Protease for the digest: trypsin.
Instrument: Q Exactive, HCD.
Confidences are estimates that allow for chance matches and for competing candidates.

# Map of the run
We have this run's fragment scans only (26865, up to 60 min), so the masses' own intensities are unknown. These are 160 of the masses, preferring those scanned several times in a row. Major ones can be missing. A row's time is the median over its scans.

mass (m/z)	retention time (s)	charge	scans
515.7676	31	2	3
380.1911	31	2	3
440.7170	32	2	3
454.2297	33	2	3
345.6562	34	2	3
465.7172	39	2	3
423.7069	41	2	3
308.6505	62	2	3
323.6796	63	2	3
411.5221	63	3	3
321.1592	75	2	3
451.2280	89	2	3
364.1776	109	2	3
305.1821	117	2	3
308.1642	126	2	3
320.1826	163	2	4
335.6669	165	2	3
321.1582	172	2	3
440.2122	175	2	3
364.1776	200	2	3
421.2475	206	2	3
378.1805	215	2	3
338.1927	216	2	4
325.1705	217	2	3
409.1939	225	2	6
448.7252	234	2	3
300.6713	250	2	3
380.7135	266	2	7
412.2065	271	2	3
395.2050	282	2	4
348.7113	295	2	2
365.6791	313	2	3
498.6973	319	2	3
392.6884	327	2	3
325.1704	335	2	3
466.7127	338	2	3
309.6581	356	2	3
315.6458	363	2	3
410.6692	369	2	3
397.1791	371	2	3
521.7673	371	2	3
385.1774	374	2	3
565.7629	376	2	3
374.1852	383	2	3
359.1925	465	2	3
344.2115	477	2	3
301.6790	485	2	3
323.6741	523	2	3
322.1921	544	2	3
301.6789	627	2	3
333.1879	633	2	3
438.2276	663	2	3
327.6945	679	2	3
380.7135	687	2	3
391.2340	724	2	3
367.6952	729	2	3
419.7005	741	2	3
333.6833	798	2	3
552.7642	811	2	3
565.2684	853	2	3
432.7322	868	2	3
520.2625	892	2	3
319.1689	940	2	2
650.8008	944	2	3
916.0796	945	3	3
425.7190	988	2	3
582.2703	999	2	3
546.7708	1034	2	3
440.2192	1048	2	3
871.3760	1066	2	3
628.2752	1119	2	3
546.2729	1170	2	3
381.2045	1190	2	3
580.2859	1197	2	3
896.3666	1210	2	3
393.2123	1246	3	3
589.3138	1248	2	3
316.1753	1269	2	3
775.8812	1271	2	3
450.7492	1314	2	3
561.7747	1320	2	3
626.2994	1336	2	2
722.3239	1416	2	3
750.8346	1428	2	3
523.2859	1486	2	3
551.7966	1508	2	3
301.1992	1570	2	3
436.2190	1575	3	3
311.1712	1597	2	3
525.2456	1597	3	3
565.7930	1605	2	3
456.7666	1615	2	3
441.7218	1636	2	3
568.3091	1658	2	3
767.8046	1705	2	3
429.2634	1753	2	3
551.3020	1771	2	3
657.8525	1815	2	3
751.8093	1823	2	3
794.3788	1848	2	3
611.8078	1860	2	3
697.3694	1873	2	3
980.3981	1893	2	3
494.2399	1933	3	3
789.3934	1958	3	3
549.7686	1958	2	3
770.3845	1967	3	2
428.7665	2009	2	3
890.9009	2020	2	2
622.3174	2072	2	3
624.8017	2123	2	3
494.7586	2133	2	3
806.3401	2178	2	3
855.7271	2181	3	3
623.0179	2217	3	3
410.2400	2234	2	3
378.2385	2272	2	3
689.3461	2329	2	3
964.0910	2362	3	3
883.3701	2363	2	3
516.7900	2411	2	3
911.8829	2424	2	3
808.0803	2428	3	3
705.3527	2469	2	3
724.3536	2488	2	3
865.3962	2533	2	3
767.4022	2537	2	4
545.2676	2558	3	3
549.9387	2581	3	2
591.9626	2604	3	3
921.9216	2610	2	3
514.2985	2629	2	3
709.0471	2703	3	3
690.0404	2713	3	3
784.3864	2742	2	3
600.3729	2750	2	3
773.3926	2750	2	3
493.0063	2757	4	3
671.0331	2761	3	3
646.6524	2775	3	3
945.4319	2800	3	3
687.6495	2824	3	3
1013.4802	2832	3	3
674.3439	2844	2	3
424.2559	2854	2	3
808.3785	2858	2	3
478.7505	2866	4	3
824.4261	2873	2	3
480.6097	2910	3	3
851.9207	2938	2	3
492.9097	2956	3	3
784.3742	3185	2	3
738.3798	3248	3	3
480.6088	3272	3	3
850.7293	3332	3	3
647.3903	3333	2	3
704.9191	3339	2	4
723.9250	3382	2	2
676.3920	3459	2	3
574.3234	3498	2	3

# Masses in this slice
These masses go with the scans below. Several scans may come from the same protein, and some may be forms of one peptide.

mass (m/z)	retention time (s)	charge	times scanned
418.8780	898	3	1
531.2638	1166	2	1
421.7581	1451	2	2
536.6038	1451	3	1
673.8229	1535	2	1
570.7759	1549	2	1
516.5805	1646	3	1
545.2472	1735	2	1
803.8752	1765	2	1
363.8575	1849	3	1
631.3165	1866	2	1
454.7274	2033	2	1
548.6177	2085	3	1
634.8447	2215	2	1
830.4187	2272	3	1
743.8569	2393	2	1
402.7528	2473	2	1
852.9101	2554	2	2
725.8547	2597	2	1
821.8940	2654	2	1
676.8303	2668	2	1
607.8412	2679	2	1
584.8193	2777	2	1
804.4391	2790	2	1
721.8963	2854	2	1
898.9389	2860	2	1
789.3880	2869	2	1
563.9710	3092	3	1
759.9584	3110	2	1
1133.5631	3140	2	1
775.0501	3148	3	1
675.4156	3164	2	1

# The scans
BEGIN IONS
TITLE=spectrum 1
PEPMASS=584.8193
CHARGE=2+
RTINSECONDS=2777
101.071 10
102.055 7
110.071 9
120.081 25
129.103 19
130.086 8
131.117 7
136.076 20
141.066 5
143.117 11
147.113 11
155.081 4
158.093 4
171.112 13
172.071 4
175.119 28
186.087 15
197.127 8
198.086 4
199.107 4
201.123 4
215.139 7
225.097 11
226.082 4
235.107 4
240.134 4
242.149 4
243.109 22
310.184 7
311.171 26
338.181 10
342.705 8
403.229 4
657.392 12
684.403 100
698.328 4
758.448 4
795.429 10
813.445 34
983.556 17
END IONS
Fragment ions: y1 +R (175.119), y3 +LD (403.229), y6 +PAL (684.403), y6 2+ (342.705), y7 +E (813.445), y9 +GL (983.556), b2 +AN (186.087), b3 +G (243.109), y7-H2O (795.429), b3-H2O (225.097), b3-NH3 (226.082), b4-H2O (338.181), a2 (158.093), internal GL-CO (143.117), internal GL (171.112), internal NG (172.071), immonium E (102.055)
Sequence: ANGLEPALLDR - confident, 99%

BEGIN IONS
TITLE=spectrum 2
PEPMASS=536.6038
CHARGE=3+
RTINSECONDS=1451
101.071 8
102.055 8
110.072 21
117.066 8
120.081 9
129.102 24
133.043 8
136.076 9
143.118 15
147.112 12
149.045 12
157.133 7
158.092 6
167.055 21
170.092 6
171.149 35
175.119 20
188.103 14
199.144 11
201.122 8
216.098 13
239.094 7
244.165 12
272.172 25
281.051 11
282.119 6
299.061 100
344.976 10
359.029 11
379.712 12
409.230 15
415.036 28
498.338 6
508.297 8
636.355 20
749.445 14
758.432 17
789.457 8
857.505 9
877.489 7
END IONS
Fragment ions: y1 +R (175.119), y2 +P (272.172), y3 +H (409.230), y4 +V (508.297), y5 +Q (636.355), y6 +I (749.445), y7 +Q (877.489), b2 +VV (199.144), y1-NH3 (158.092), a2 (171.149), immonium Q (101.071), immonium E (102.055), immonium H (110.072), immonium C(cam) (133.043)
Sequence: VVEEC[+57.0215]NQIQVHPR - confident, 99%

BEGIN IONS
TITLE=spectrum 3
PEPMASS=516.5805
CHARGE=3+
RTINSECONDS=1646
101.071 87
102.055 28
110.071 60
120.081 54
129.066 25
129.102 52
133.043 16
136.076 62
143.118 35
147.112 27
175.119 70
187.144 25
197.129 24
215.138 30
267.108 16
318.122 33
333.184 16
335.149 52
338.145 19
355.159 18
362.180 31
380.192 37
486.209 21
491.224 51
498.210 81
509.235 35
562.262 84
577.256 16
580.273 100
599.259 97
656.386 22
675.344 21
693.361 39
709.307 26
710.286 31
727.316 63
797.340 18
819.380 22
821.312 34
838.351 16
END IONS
Fragment ions: y1 +R (175.119), y2 +C[+57.0215] (335.149), y3 +Y (498.210), y4 +T (599.259), y5 +Q (727.316), b3 +EIH (380.192), b4 +E (509.235), b5 +A (580.273), b6 +L (693.361), y2-NH3 (318.122), y5-H2O (709.307), y5-NH3 (710.286), y5-H2O 2+ (355.159), y6-NH3 (838.351), b3-H2O (362.180), b4-H2O (491.224), b5-H2O (562.262), b6-H2O (675.344), a1 (102.055), a2 (215.138), internal HE (267.108), internal HEA (338.145), immonium Q (101.071), immonium H (110.071), immonium C(cam) (133.043), immonium Y (136.076)
Sequence: EIHEALQQTYC[+57.0215]R - confident, 99%

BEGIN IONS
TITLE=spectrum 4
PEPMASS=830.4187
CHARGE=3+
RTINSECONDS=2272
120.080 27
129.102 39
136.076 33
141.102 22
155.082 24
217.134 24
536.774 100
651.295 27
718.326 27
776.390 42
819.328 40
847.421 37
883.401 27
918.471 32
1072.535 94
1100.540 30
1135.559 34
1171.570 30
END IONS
Fragment ions: y8 (776.390), y9 +A (847.421), y10 +A (918.471), y12 +PG (1072.535), y12 2+ (536.774), b6 (718.326), b10 (1100.540), b11 +A (1171.570), internal PG (155.082), immonium F (120.080)
Sequence: VETHNHPTAIAPFPGAATGSGGEIR isolated at M+2 - probable, 90%

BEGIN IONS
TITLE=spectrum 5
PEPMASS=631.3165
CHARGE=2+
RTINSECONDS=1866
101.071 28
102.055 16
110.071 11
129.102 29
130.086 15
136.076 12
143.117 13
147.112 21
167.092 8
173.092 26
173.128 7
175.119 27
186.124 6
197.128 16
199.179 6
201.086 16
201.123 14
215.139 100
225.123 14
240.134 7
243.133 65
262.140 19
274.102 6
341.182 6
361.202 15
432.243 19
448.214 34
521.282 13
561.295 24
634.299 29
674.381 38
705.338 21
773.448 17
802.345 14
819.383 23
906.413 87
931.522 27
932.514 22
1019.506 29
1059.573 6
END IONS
Fragment ions: y1 +K (147.112), y2 +D (262.140), y3 +V (361.202), y4 +A (432.243), y6 +SD (634.299), y7 +A (705.338), y8 +N (819.383), y9 +S (906.413), y10 +I (1019.506), b2 +EL (243.133), y1-H2O (129.102), y1-NH3 (130.086), y8-NH3 (802.345), b2-H2O (225.123), a1 (102.055), a2 (215.139), internal IS-CO (173.128), internal IS (201.123), internal ASD (274.102)
Sequence: ELISNASDAVDK - confident, 99%

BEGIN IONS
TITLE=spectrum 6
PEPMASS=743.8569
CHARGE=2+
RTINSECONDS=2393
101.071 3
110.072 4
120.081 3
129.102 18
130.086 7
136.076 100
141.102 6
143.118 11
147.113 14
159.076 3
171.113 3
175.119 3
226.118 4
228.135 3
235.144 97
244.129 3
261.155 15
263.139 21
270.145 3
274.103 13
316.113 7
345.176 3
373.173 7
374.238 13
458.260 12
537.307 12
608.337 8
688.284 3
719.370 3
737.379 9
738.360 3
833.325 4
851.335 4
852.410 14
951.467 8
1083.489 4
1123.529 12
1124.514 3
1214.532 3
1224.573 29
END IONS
Fragment ions: y1 +K (147.113), y2 +N (261.155), y3 +L (374.238), y4 +Y (537.307), y5 +A (608.337), y6 +E (737.379), y7 +D (852.410), y8 +V (951.467), y10 +GD (1123.529), y11 +T (1224.573), b2 +YV (263.139), y1-H2O (129.102), y1-NH3 (130.086), y2-NH3 (244.129), y6-H2O (719.370), a2 (235.144), internal TG (159.076), internal LN (228.135), internal TGD (274.103), internal DEA (316.113), internal VTGD (373.173), immonium Y (136.076)
Sequence: YVTGDVDEAYLNK - confident, 99%

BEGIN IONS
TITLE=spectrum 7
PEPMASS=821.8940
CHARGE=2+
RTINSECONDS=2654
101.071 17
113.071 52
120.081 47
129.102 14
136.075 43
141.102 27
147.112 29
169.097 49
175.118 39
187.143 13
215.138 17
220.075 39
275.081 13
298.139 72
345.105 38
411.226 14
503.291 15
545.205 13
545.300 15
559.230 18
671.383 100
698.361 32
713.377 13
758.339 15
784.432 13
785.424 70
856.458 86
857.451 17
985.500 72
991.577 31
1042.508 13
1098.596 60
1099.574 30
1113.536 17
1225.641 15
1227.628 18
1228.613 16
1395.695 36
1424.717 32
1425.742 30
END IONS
Fragment ions: y1 +R (175.118), y5 (503.291), y7 +PA (671.383), y8 +N (785.424), y9 +A (856.458), y10 +E (985.500), y11 +L (1098.596), y12 +E (1227.628), y14 2+ +PA (698.361), b5 (545.205), a2 (220.075), internal PA-CO (141.102), internal PA (169.097), internal PAE (298.139)
Sequence: C[+57.0215]SPAELEANPAGALSR - confident, 99%

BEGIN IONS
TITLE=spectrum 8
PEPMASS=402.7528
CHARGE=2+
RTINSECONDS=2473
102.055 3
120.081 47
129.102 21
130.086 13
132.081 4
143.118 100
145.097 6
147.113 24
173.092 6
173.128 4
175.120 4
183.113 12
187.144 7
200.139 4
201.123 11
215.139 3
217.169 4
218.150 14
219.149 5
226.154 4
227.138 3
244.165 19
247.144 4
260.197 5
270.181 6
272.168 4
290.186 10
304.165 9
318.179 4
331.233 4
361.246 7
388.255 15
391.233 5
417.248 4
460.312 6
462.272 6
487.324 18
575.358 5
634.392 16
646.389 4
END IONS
Fragment ions: y1 +K (147.113), y2 +A (218.150), y3 +L (331.233), y4 +G (388.255), y5 +V (487.324), y5 2+ (244.165), y6 +F (634.392), b2 +[+57.0215]-IF (318.179), b3 +V (417.248), y1-H2O (129.102), y1-NH3 (130.086), y2-H2O (200.139), y2-NH3 (201.123), a1 (143.118), a2 (290.186), internal FV-CO (219.149), internal FV (247.144), internal VGL (270.181), internal FVG (304.165), immonium F (120.081)
Sequence: [+57.0215]-IFVGLAK - probable, 90%

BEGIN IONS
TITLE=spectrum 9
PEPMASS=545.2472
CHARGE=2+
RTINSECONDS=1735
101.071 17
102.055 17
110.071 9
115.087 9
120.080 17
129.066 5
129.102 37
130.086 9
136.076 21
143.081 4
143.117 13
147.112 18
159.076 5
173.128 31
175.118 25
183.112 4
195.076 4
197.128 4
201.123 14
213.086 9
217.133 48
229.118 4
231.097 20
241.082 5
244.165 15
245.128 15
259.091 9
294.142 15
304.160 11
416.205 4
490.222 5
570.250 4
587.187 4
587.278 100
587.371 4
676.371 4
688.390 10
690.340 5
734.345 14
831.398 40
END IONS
Fragment ions: y1 +R (175.118), y2 +E (304.160), y4 +GE (490.222), y5 +P (587.278), y5 2+ (294.142), y6 +F (734.345), y7 +P (831.398), y7 2+ (416.205), b2 +EE (259.091), y5-NH3 (570.250), b2-H2O (241.082), a1 (102.055), a2 (231.097), internal PF-CO (217.133), internal PF (245.128), immonium F (120.080)
Sequence: EEPFPGEER - confident, 99%

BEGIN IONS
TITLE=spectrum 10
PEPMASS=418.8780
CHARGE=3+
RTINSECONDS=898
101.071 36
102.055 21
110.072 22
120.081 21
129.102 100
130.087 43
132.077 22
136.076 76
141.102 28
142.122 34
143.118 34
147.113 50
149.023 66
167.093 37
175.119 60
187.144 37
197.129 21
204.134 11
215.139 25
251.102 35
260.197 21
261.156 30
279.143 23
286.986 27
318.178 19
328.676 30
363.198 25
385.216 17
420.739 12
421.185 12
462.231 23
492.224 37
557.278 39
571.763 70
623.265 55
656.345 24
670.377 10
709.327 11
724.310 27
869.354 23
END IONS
Fragment ions: y1 +R (175.119), y3 +ST (363.198), y4 +H[+57.0215] (557.278), y4 2+ (279.143), y5 +V (656.345), y5 2+ (328.676), y6 2+ +L (385.216), y7 2+ +A (420.739), immonium Q (101.071), immonium H (110.072)
Sequence: NQGDALVH[+57.0215]STR - probable, 90%

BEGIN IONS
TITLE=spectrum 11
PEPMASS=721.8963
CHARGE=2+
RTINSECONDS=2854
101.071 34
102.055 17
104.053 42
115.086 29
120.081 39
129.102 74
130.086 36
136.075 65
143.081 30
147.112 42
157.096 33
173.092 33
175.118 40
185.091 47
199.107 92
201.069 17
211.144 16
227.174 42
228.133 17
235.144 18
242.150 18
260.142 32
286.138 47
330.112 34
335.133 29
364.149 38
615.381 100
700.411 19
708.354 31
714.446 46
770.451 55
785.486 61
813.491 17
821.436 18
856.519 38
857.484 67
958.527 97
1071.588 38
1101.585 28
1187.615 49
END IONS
Fragment ions: y1 +K (147.112), y6 (615.381), y7 +V (714.446), y8 +A (785.486), y9 +A (856.519), y12 +SDE (1187.615), b2 +AA (143.081), y1-H2O (129.102), y1-NH3 (130.086), a2 (115.086), internal AVG (228.133), internal AAV (242.150), immonium Q (101.071), immonium E (102.055)
Sequence: AALSDEAAVGGLQIK - confident, 99%

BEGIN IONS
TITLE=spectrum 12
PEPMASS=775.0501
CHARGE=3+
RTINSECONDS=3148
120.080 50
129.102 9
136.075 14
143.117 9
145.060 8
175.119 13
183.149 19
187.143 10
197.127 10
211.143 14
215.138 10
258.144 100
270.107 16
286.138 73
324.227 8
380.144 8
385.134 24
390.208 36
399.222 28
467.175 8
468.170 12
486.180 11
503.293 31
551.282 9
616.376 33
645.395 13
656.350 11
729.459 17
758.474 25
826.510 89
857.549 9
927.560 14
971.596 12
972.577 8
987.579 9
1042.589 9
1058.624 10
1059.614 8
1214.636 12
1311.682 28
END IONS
Fragment ions: y1 +R (175.119), y4 +GSA (390.208), y5 +I (503.293), y6 +I (616.376), y7 +I (729.459), y8 +P (826.510), y9 +T (927.560), y10 +D (1042.589), y12 +GD (1214.636), y13 +P (1311.682), y13 2+ (656.350), b2 +[+57.0215]-DL (286.138), b3 +L (399.222), a1 (145.060), a2 (258.144), internal PI-CO (183.149), internal PI (211.143), internal PGD (270.107), internal PII (324.227), internal TYD (380.144), internal PGDD (385.134), internal STYD (467.175), internal PGDDT (486.180), immonium F (120.080), immonium Y (136.075)
Sequence: [+57.0215]-DLLSTYDFPGDDTPIIIGSAR - likely, 70%

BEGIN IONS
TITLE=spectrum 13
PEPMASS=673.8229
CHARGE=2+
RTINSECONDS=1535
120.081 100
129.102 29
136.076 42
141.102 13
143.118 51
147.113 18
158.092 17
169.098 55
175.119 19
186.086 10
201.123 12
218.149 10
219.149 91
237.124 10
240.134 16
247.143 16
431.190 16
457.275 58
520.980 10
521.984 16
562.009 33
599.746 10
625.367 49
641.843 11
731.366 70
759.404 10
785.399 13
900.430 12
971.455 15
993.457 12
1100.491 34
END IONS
Fragment ions: y1 +K (147.113), y2 +A (218.149), y5 +PAA (457.275), y7 +PA (625.367), y8 +C[+57.0215] (785.399), y9 +D (900.430), y10 +A (971.455), y11 +E (1100.491), b2 +FV (247.143), y1-H2O (129.102), y2-NH3 (201.123), a2 (219.149), internal PA-CO (141.102), internal PA (169.098), internal APA (240.134), immonium F (120.081)
Sequence: FVEADC[+57.0215]PAPAAAK - confident, 99%

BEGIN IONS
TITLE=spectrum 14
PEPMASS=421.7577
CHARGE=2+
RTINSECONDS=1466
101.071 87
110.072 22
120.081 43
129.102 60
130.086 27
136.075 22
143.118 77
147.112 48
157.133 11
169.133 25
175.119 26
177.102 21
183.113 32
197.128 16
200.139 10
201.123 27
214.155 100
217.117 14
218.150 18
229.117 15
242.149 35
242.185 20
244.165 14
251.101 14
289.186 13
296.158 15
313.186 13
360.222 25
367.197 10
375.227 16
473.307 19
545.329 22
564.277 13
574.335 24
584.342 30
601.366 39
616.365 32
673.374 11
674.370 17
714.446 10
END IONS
Fragment ions: y1 +K (147.112), y2 +A (218.150), y3 +A (289.186), y4 +A (360.222), y5 +I (473.307), y6 +Q (601.366), y7 +L (714.446), b2 +[+57.0215]-AL (242.149), y1-H2O (129.102), y1-NH3 (130.086), y2-H2O (200.139), y2-NH3 (201.123), y6-NH3 (584.342), a1 (101.071), a2 (214.155), internal QIA (313.186)
Sequence: [+57.0215]-ALQIAAAK - probable, 85%

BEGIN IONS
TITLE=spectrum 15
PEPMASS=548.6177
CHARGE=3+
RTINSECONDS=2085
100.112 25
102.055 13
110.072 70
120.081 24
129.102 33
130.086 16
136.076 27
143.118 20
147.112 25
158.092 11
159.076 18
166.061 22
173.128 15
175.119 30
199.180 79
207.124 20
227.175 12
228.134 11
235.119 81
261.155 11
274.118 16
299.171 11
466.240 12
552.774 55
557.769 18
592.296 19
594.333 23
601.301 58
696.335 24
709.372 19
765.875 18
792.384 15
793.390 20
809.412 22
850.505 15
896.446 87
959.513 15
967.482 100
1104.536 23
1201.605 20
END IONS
Fragment ions: y1 +R (175.119), y3 +QY (466.240), y5 +TE (696.335), y6 +L (809.412), y7 +S (896.446), y8 +A (967.482), y9 +H (1104.536), y9 2+ (552.774), y10 +P (1201.605), y10 2+ (601.301), y13 2+ +LSE (765.875), b2 +IL (227.175), y1-NH3 (158.092), y6-NH3 (792.384), y10-H2O 2+ (592.296), a2 (199.180), internal AS (159.076), internal PH-CO (207.124), internal PH (235.119), immonium E (102.055), immonium H (110.072), immonium Y (136.076)
Sequence: ILSEPHASLTEQYR - confident, 99%

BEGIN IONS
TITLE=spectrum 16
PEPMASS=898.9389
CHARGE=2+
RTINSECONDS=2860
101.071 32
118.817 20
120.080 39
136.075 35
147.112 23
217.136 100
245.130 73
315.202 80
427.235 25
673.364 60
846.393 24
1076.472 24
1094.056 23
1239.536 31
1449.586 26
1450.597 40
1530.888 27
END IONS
Fragment ions: y1 +K (147.112), y3 +PA (315.202), y8 (846.393), y10 +TE (1076.472), y11 +Y (1239.536), b2 +MI (245.130), b4-H2O (427.235), a2 (217.136), immonium Q (101.071), immonium Y (136.075)
Sequence: MIVTLYTESQNSDPAK - probable, 90%

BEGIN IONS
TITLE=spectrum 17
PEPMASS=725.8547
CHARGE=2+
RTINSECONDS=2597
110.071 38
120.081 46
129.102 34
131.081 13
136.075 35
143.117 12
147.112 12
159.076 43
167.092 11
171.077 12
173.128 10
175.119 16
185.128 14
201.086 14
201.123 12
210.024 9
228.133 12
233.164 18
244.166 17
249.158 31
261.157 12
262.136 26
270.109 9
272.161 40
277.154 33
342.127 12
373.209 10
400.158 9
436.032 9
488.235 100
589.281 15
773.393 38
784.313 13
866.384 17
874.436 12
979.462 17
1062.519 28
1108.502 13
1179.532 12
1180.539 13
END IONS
Fragment ions: y1 +K (147.112), y2 +D (262.136), y4 +PE (488.235), y5 +T (589.281), y7 +NY (866.384), y8 +L (979.462), y9 +E (1108.502), y10 +A (1179.532), b2 +SA (159.076), b3 +L (272.161), y1-H2O (129.102), a2 (131.081), a3 (244.166), internal AL (185.128), internal AE (201.086), internal LN (228.133), internal PED (342.127), immonium Y (136.075), y10 M+1 (1180.539)
Sequence: SALAELNYTPEDK - confident, 99%

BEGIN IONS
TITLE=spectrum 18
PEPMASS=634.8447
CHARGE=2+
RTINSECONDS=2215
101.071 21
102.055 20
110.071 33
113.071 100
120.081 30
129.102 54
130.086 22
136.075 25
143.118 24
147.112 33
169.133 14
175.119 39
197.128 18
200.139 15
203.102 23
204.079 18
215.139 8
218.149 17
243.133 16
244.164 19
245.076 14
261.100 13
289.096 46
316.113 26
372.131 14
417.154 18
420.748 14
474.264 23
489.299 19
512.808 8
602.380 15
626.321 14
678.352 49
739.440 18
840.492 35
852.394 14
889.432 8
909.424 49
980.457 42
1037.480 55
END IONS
Fragment ions: y1 +K (147.112), y2 +A (218.149), y5 +GTI (489.299), y6 +L (602.380), y7 +H (739.440), y8 +T (840.492), y8 2+ (420.748), y10 2+ +AI (512.808), b2 +ED (245.076), b3 +A (316.113), y1-H2O (129.102), y1-NH3 (130.086), y2-H2O (200.139), a1 (102.055), immonium H (110.071)
Sequence: EDAITHLGTIAK - confident, 99%

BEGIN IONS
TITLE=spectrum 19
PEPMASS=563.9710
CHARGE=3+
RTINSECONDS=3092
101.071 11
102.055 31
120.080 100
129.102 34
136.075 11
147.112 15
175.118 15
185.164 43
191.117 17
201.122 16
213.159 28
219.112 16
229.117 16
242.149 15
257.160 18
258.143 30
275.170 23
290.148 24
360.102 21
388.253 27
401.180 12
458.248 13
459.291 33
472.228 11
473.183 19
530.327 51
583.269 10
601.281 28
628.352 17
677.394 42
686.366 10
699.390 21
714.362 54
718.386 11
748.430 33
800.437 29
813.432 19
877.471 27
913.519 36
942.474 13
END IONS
Fragment ions: y1 +K (147.112), y2 +Q (275.170), y3 +L (388.253), y4 +A (459.291), y5 +A (530.327), y6 +F (677.394), y7 +A (748.430), y8 +E (877.471), b5 (601.281), b6 +L (714.362), b7 +V (813.432), b8 +E (942.474), y1-H2O (129.102), y2-H2O (257.160), y2-NH3 (258.143), b5-H2O (583.269), a6 (686.366), internal LV-CO (185.164), internal AF-CO (191.117), internal VE-CO (201.122), internal LV (213.159), internal AF (219.112), internal VE (229.117), internal LQ (242.149), internal AFA (290.148), internal DDE (360.102), internal DDEL (473.183), immonium Q (101.071), immonium E (102.055), immonium F (120.080)
Sequence: LKDDELVEAFAALQK - confident, 99%

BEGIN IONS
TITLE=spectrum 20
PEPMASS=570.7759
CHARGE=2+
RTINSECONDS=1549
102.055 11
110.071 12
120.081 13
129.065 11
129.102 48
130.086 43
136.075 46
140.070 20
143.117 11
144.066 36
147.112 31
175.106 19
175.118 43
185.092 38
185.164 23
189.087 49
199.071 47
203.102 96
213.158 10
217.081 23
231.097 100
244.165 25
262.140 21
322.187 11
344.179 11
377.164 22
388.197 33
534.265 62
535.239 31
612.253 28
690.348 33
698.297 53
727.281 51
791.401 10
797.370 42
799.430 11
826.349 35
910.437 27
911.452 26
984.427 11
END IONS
Fragment ions: y1 +K (147.112), y2 +D (262.140), y3 +D (377.164), y5 +SA (535.239), y6 +Y (698.297), y7 +V (797.370), y8 +I (910.437), b2 +TE (231.097), b3 +I (344.179), y1-H2O (129.102), y1-NH3 (130.086), a2 (203.102), internal IV-CO (185.164), internal IV (213.158), immonium E (102.055), immonium Y (136.075)
Sequence: TEIVYSADDK - confident, 99%

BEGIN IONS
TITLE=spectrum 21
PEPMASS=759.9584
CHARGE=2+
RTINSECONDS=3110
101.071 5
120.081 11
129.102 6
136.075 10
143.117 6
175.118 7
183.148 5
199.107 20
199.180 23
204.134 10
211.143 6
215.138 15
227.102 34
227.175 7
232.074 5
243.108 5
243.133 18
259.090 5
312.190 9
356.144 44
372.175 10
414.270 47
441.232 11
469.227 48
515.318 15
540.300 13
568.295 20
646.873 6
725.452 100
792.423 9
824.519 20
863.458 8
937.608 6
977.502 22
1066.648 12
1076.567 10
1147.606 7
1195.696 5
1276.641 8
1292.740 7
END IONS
Fragment ions: y2 +GK (204.134), y4 +PL (414.270), y5 +T (515.318), y7 +PI (725.452), y8 +V (824.519), y9 +L (937.608), y10 +E (1066.648), y11 +E (1195.696), y12 +P (1292.740), y12 2+ (646.873), b2 +LI (227.175), y1-H2O (129.102), a2 (199.180), internal IP-CO (183.148), internal TP (199.107), internal IP (211.143), internal IT (215.138), internal PE (227.102), internal EL (243.133), internal EE (259.090), internal PIT (312.190), internal PEE (356.144), internal EEL (372.175), internal IPEE (469.227), internal PEELV (568.295)
Sequence: LIPEELVPITPLGK - confident, 99%

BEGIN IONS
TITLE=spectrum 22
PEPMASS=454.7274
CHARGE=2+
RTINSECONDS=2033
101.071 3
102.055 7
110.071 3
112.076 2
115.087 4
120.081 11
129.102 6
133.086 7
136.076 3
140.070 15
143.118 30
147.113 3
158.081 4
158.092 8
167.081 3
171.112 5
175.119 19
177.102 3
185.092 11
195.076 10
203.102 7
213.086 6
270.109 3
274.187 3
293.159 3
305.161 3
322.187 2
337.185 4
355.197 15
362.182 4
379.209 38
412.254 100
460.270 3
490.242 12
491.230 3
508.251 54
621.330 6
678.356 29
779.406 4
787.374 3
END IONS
Fragment ions: y1 +R (175.119), y2 +F (322.187), y3 +G (379.209), y4 +E (508.251), y5 +I (621.330), y6 +G (678.356), y7 +T (779.406), y1-NH3 (158.092), y2-NH3 (305.161), y3-NH3 (362.182), y4-H2O (490.242), b2-H2O (213.086), b3-H2O (270.109), a1 (102.055), a2 (203.102), internal GI-CO (143.118), internal GI (171.112), immonium F (120.081)
Sequence: ETGIEGFR - confident, 99%

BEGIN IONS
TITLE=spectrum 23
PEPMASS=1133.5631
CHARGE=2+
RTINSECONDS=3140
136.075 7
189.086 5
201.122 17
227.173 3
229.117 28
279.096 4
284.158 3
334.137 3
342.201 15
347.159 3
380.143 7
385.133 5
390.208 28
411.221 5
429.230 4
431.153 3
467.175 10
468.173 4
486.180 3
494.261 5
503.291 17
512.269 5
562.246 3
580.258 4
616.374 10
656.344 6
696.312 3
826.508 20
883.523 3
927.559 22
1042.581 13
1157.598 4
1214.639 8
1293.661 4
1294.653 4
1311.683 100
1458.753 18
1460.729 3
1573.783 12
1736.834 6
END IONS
Fragment ions: y4 (390.208), y5 +I (503.291), y6 +I (616.374), y8 +PI (826.508), y9 +T (927.559), y10 +D (1042.581), y11 +D (1157.598), y12 +G (1214.639), y13 +P (1311.683), y13 2+ (656.344), y14 +F (1458.753), y15 +D (1573.783), y16 +Y (1736.834), b2 +DL (229.117), b3 +L (342.201), b4 +S (429.230), y13-H2O (1293.661), y13-NH3 (1294.653), b4-H2O (411.221), b5-H2O (512.269), a2 (201.122), internal ST (189.086), internal LL (227.173), internal YD (279.096), internal TYD (380.143), internal PGDD (385.133), internal STYD (467.175), internal PGDDT (486.180), immonium Y (136.075)
Sequence: DLLSTYDFPGDDTPIIIGSAR - confident, 99%

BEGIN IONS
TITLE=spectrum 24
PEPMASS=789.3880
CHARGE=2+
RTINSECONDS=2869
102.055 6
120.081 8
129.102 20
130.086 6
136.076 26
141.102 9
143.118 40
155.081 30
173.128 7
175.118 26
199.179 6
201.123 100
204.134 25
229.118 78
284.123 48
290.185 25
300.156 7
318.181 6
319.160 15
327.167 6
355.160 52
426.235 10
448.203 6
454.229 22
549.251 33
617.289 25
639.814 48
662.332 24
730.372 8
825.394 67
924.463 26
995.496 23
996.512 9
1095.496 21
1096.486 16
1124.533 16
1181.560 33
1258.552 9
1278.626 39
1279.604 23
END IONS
Fragment ions: y2 +GK (204.134), y3 +D (319.160), y4 +E (448.203), y5 +T (549.251), y6 +I (662.332), y7 +Y (825.394), y8 +V (924.463), y9 +A (995.496), y10 +E (1124.533), y11 +G (1181.560), y12 +P (1278.626), y12 2+ (639.814), b2 +DL (229.118), b3 +A (300.156), b5 +PG (454.229), y1-H2O (129.102), y1-NH3 (130.086), a2 (201.123), a5 (426.235), internal PG (155.081), internal PGE (284.123), internal APGE (355.160), internal PGEAVY (617.289), immonium E (102.055), immonium Y (136.076)
Sequence: DLAPGEAVYITEDGK - confident, 99%

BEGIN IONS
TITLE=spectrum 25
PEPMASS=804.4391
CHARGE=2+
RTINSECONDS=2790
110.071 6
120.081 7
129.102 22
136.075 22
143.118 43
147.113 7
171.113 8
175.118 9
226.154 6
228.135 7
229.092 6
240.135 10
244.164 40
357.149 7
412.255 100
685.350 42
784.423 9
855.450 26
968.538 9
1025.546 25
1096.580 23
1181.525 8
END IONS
Fragment ions: y1 +K (147.113), y2 +P (244.164), y4 +PA (412.255), y7 +GTD (685.350), y8 +V (784.423), y9 +A (855.450), y10 +L (968.538), y11 +G (1025.546), y12 +A (1096.580), b2 +GL (171.113), y1-H2O (129.102), y2-H2O (226.154), a2 (143.118), internal IN (228.135), internal NN (229.092), internal NNAG (357.149)
Sequence: GLINNAGLAVGTDPAPK - confident, 99%

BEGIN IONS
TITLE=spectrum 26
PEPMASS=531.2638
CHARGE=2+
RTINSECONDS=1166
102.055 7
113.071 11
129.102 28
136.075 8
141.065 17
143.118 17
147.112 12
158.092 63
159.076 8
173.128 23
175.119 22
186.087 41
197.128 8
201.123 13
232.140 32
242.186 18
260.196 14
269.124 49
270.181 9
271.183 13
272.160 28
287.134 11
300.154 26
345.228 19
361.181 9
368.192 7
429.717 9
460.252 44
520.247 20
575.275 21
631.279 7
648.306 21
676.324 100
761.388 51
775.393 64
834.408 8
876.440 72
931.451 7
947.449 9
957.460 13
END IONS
Fragment ions: y1 +R (175.119), y2 +G (232.140), y3 +E (361.181), y4 +V (460.252), y5 +D (575.275), y6 +T (676.324), y7 +V (775.393), y8 +T (876.440), b2 +NA (186.087), b3 +T (287.134), y8-H2O 2+ (429.717), b3-H2O (269.124), b4-H2O (368.192), a2 (158.092), internal TV-CO (173.128), internal TV (201.123), internal ATV (272.160), immonium E (102.055)
Sequence: NATVTDVEGR - confident, 99%

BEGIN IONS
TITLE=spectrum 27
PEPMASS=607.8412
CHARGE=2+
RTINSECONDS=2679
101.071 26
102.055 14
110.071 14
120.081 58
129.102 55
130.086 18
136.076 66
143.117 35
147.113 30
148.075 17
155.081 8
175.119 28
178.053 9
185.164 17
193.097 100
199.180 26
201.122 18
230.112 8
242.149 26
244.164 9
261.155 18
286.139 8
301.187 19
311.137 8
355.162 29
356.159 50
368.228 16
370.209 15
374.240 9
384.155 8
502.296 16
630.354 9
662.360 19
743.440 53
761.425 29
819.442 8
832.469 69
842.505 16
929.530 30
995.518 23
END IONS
Fragment ions: y1 +K (147.113), y2 +N (261.155), y3 +L (374.240), y4 +Q (502.296), y5 +Q (630.354), y6 +I (743.440), y7 +V (842.505), y8 +S (929.530), b3 +GDI (286.139), y1-H2O (129.102), y1-NH3 (130.086), b4-H2O (355.162), internal IQQ (370.209), immonium Q (101.071)
Sequence: GDISVIQQLNK - confident, 99%

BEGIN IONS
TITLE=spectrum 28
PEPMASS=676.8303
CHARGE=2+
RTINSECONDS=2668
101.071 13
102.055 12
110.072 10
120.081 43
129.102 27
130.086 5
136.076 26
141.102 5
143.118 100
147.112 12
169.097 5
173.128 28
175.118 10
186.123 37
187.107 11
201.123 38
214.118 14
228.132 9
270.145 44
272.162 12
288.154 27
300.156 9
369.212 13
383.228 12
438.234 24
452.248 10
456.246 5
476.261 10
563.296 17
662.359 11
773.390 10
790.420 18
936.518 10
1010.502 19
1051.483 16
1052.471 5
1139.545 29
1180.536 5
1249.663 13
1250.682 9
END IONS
Fragment ions: y1 +R (175.118), y4 +PFG (476.261), y5 +S (563.296), y6 +V (662.359), y7 +Q (790.420), y9 +GY (1010.502), y10 +E (1139.545), b2 +NV (214.118), y7-NH3 (773.390), a2 (186.123), immonium Q (101.071), immonium E (102.055), immonium F (120.081), immonium Y (136.076)
Sequence: NVEGYQVSPFGR - confident, 99%

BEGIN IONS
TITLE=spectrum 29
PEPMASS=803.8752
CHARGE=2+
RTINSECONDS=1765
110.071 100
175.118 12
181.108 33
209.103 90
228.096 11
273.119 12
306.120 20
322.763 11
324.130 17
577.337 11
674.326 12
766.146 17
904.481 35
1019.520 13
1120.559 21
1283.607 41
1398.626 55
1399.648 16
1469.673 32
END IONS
Fragment ions: y1 +R (175.118), y8 (904.481), y9 +N[+0.9840] (1019.520), y10 +T (1120.559), y11 +Y (1283.607), y12 +D (1398.626), y13 +A (1469.673), b2 +HA (209.103), b3 +D (324.130), b3-H2O (306.120), a2 (181.108), immonium H (110.071)
Sequence: HADYTN[+0.9840]VSLTQNSR - confident, 98%

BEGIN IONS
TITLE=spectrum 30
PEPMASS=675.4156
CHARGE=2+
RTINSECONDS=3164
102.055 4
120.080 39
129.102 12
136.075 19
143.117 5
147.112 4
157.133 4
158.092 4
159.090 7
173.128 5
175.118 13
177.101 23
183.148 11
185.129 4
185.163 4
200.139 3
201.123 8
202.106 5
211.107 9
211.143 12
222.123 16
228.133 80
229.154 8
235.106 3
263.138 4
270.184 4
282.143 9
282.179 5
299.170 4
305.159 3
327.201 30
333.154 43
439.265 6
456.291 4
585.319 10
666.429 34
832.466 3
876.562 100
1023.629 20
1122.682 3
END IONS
Fragment ions: y1 +R (175.118), y4 +PAL (456.291), y6 +PL (666.429), y8 +PI (876.562), y9 +F (1023.629), b2 +LN (228.133), b3 +V (327.201), y1-NH3 (158.092), y4-NH3 (439.265), b2-NH3 (211.107), a2 (200.139), internal AL-CO (157.133), internal PI-CO (183.148), internal AL (185.129), internal PI (211.143), internal LPA (282.179), immonium F (120.080)
Sequence: LNVFPIPLPALR - confident, 99%

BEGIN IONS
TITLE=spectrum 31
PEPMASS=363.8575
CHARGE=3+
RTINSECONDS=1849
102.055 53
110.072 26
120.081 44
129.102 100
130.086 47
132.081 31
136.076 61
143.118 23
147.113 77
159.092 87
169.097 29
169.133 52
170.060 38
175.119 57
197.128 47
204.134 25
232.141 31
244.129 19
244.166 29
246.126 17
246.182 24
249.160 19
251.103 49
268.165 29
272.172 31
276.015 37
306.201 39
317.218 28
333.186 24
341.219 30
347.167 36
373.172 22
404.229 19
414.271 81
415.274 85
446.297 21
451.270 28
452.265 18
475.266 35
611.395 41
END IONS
Fragment ions: y1 +K (147.113), y3 +AW (404.229), y4 +A (475.266), b2 +KD (244.129), b3 +E (373.172), y1-H2O (129.102), y1-NH3 (130.086), immonium E (102.055), immonium W (159.092)
Sequence: KDEIEAAWK - confident, 99%

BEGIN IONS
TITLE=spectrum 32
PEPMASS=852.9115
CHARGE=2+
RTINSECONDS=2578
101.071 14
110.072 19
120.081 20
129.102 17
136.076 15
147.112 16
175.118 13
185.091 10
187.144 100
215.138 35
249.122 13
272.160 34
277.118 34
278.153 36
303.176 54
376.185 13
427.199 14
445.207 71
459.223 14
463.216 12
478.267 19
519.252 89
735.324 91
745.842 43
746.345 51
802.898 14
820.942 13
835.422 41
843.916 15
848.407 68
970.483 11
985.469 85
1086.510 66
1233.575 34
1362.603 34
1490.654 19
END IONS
Fragment ions: y1 +R (175.118), y2 +Q (303.176), y4 +SE (519.252), y6 +TD (735.324), y7 +I (848.407), y8 +H (985.469), y9 +T (1086.510), y10 +F (1233.575), y11 +E (1362.603), y13 2+ +GA (745.842), b2 +TI (215.138), b3 +G (272.160), b9 (970.483), a2 (187.144), p-H2O 2+ (843.916), internal FT (249.122), internal EF (277.118), immonium Q (101.071), immonium H (110.072), immonium F (120.081), y13 2+ M+1 (746.345)
Sequence: TIGAEFTHITDSEQR - confident, 99%

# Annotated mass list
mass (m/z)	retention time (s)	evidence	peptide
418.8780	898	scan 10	NQGDALVH[+57.0215]STR
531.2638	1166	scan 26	NATVTDVEGR
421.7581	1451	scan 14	[+57.0215]-ALQIAAAK
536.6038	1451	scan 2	VVEEC[+57.0215]NQIQVHPR
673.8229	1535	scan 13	FVEADC[+57.0215]PAPAAAK
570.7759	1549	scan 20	TEIVYSADDK
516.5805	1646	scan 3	EIHEALQQTYC[+57.0215]R
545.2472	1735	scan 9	EEPFPGEER
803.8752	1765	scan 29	HADYTN[+0.9840]VSLTQNSR
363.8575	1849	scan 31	KDEIEAAWK
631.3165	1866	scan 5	ELISNASDAVDK
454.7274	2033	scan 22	ETGIEGFR
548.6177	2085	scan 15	ILSEPHASLTEQYR
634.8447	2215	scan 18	EDAITHLGTIAK
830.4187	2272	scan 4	VETHNHPTAIAPFPGAATGSGGEIR isolated at M+2
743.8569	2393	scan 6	YVTGDVDEAYLNK
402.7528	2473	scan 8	[+57.0215]-IFVGLAK
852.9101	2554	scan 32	TIGAEFTHITDSEQR
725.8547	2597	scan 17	SALAELNYTPEDK
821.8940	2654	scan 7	C[+57.0215]SPAELEANPAGALSR
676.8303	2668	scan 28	NVEGYQVSPFGR
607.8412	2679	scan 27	GDISVIQQLNK
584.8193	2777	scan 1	ANGLEPALLDR
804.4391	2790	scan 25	GLINNAGLAVGTDPAPK
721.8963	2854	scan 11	AALSDEAAVGGLQIK
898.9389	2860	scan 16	MIVTLYTESQNSDPAK
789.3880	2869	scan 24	DLAPGEAVYITEDGK
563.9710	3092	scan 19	LKDDELVEAFAALQK
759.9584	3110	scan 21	LIPEELVPITPLGK
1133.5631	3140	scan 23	DLLSTYDFPGDDTPIIIGSAR
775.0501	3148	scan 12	[+57.0215]-DLLSTYDFPGDDTPIIIGSAR (uncertain)
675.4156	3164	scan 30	LNVFPIPLPALR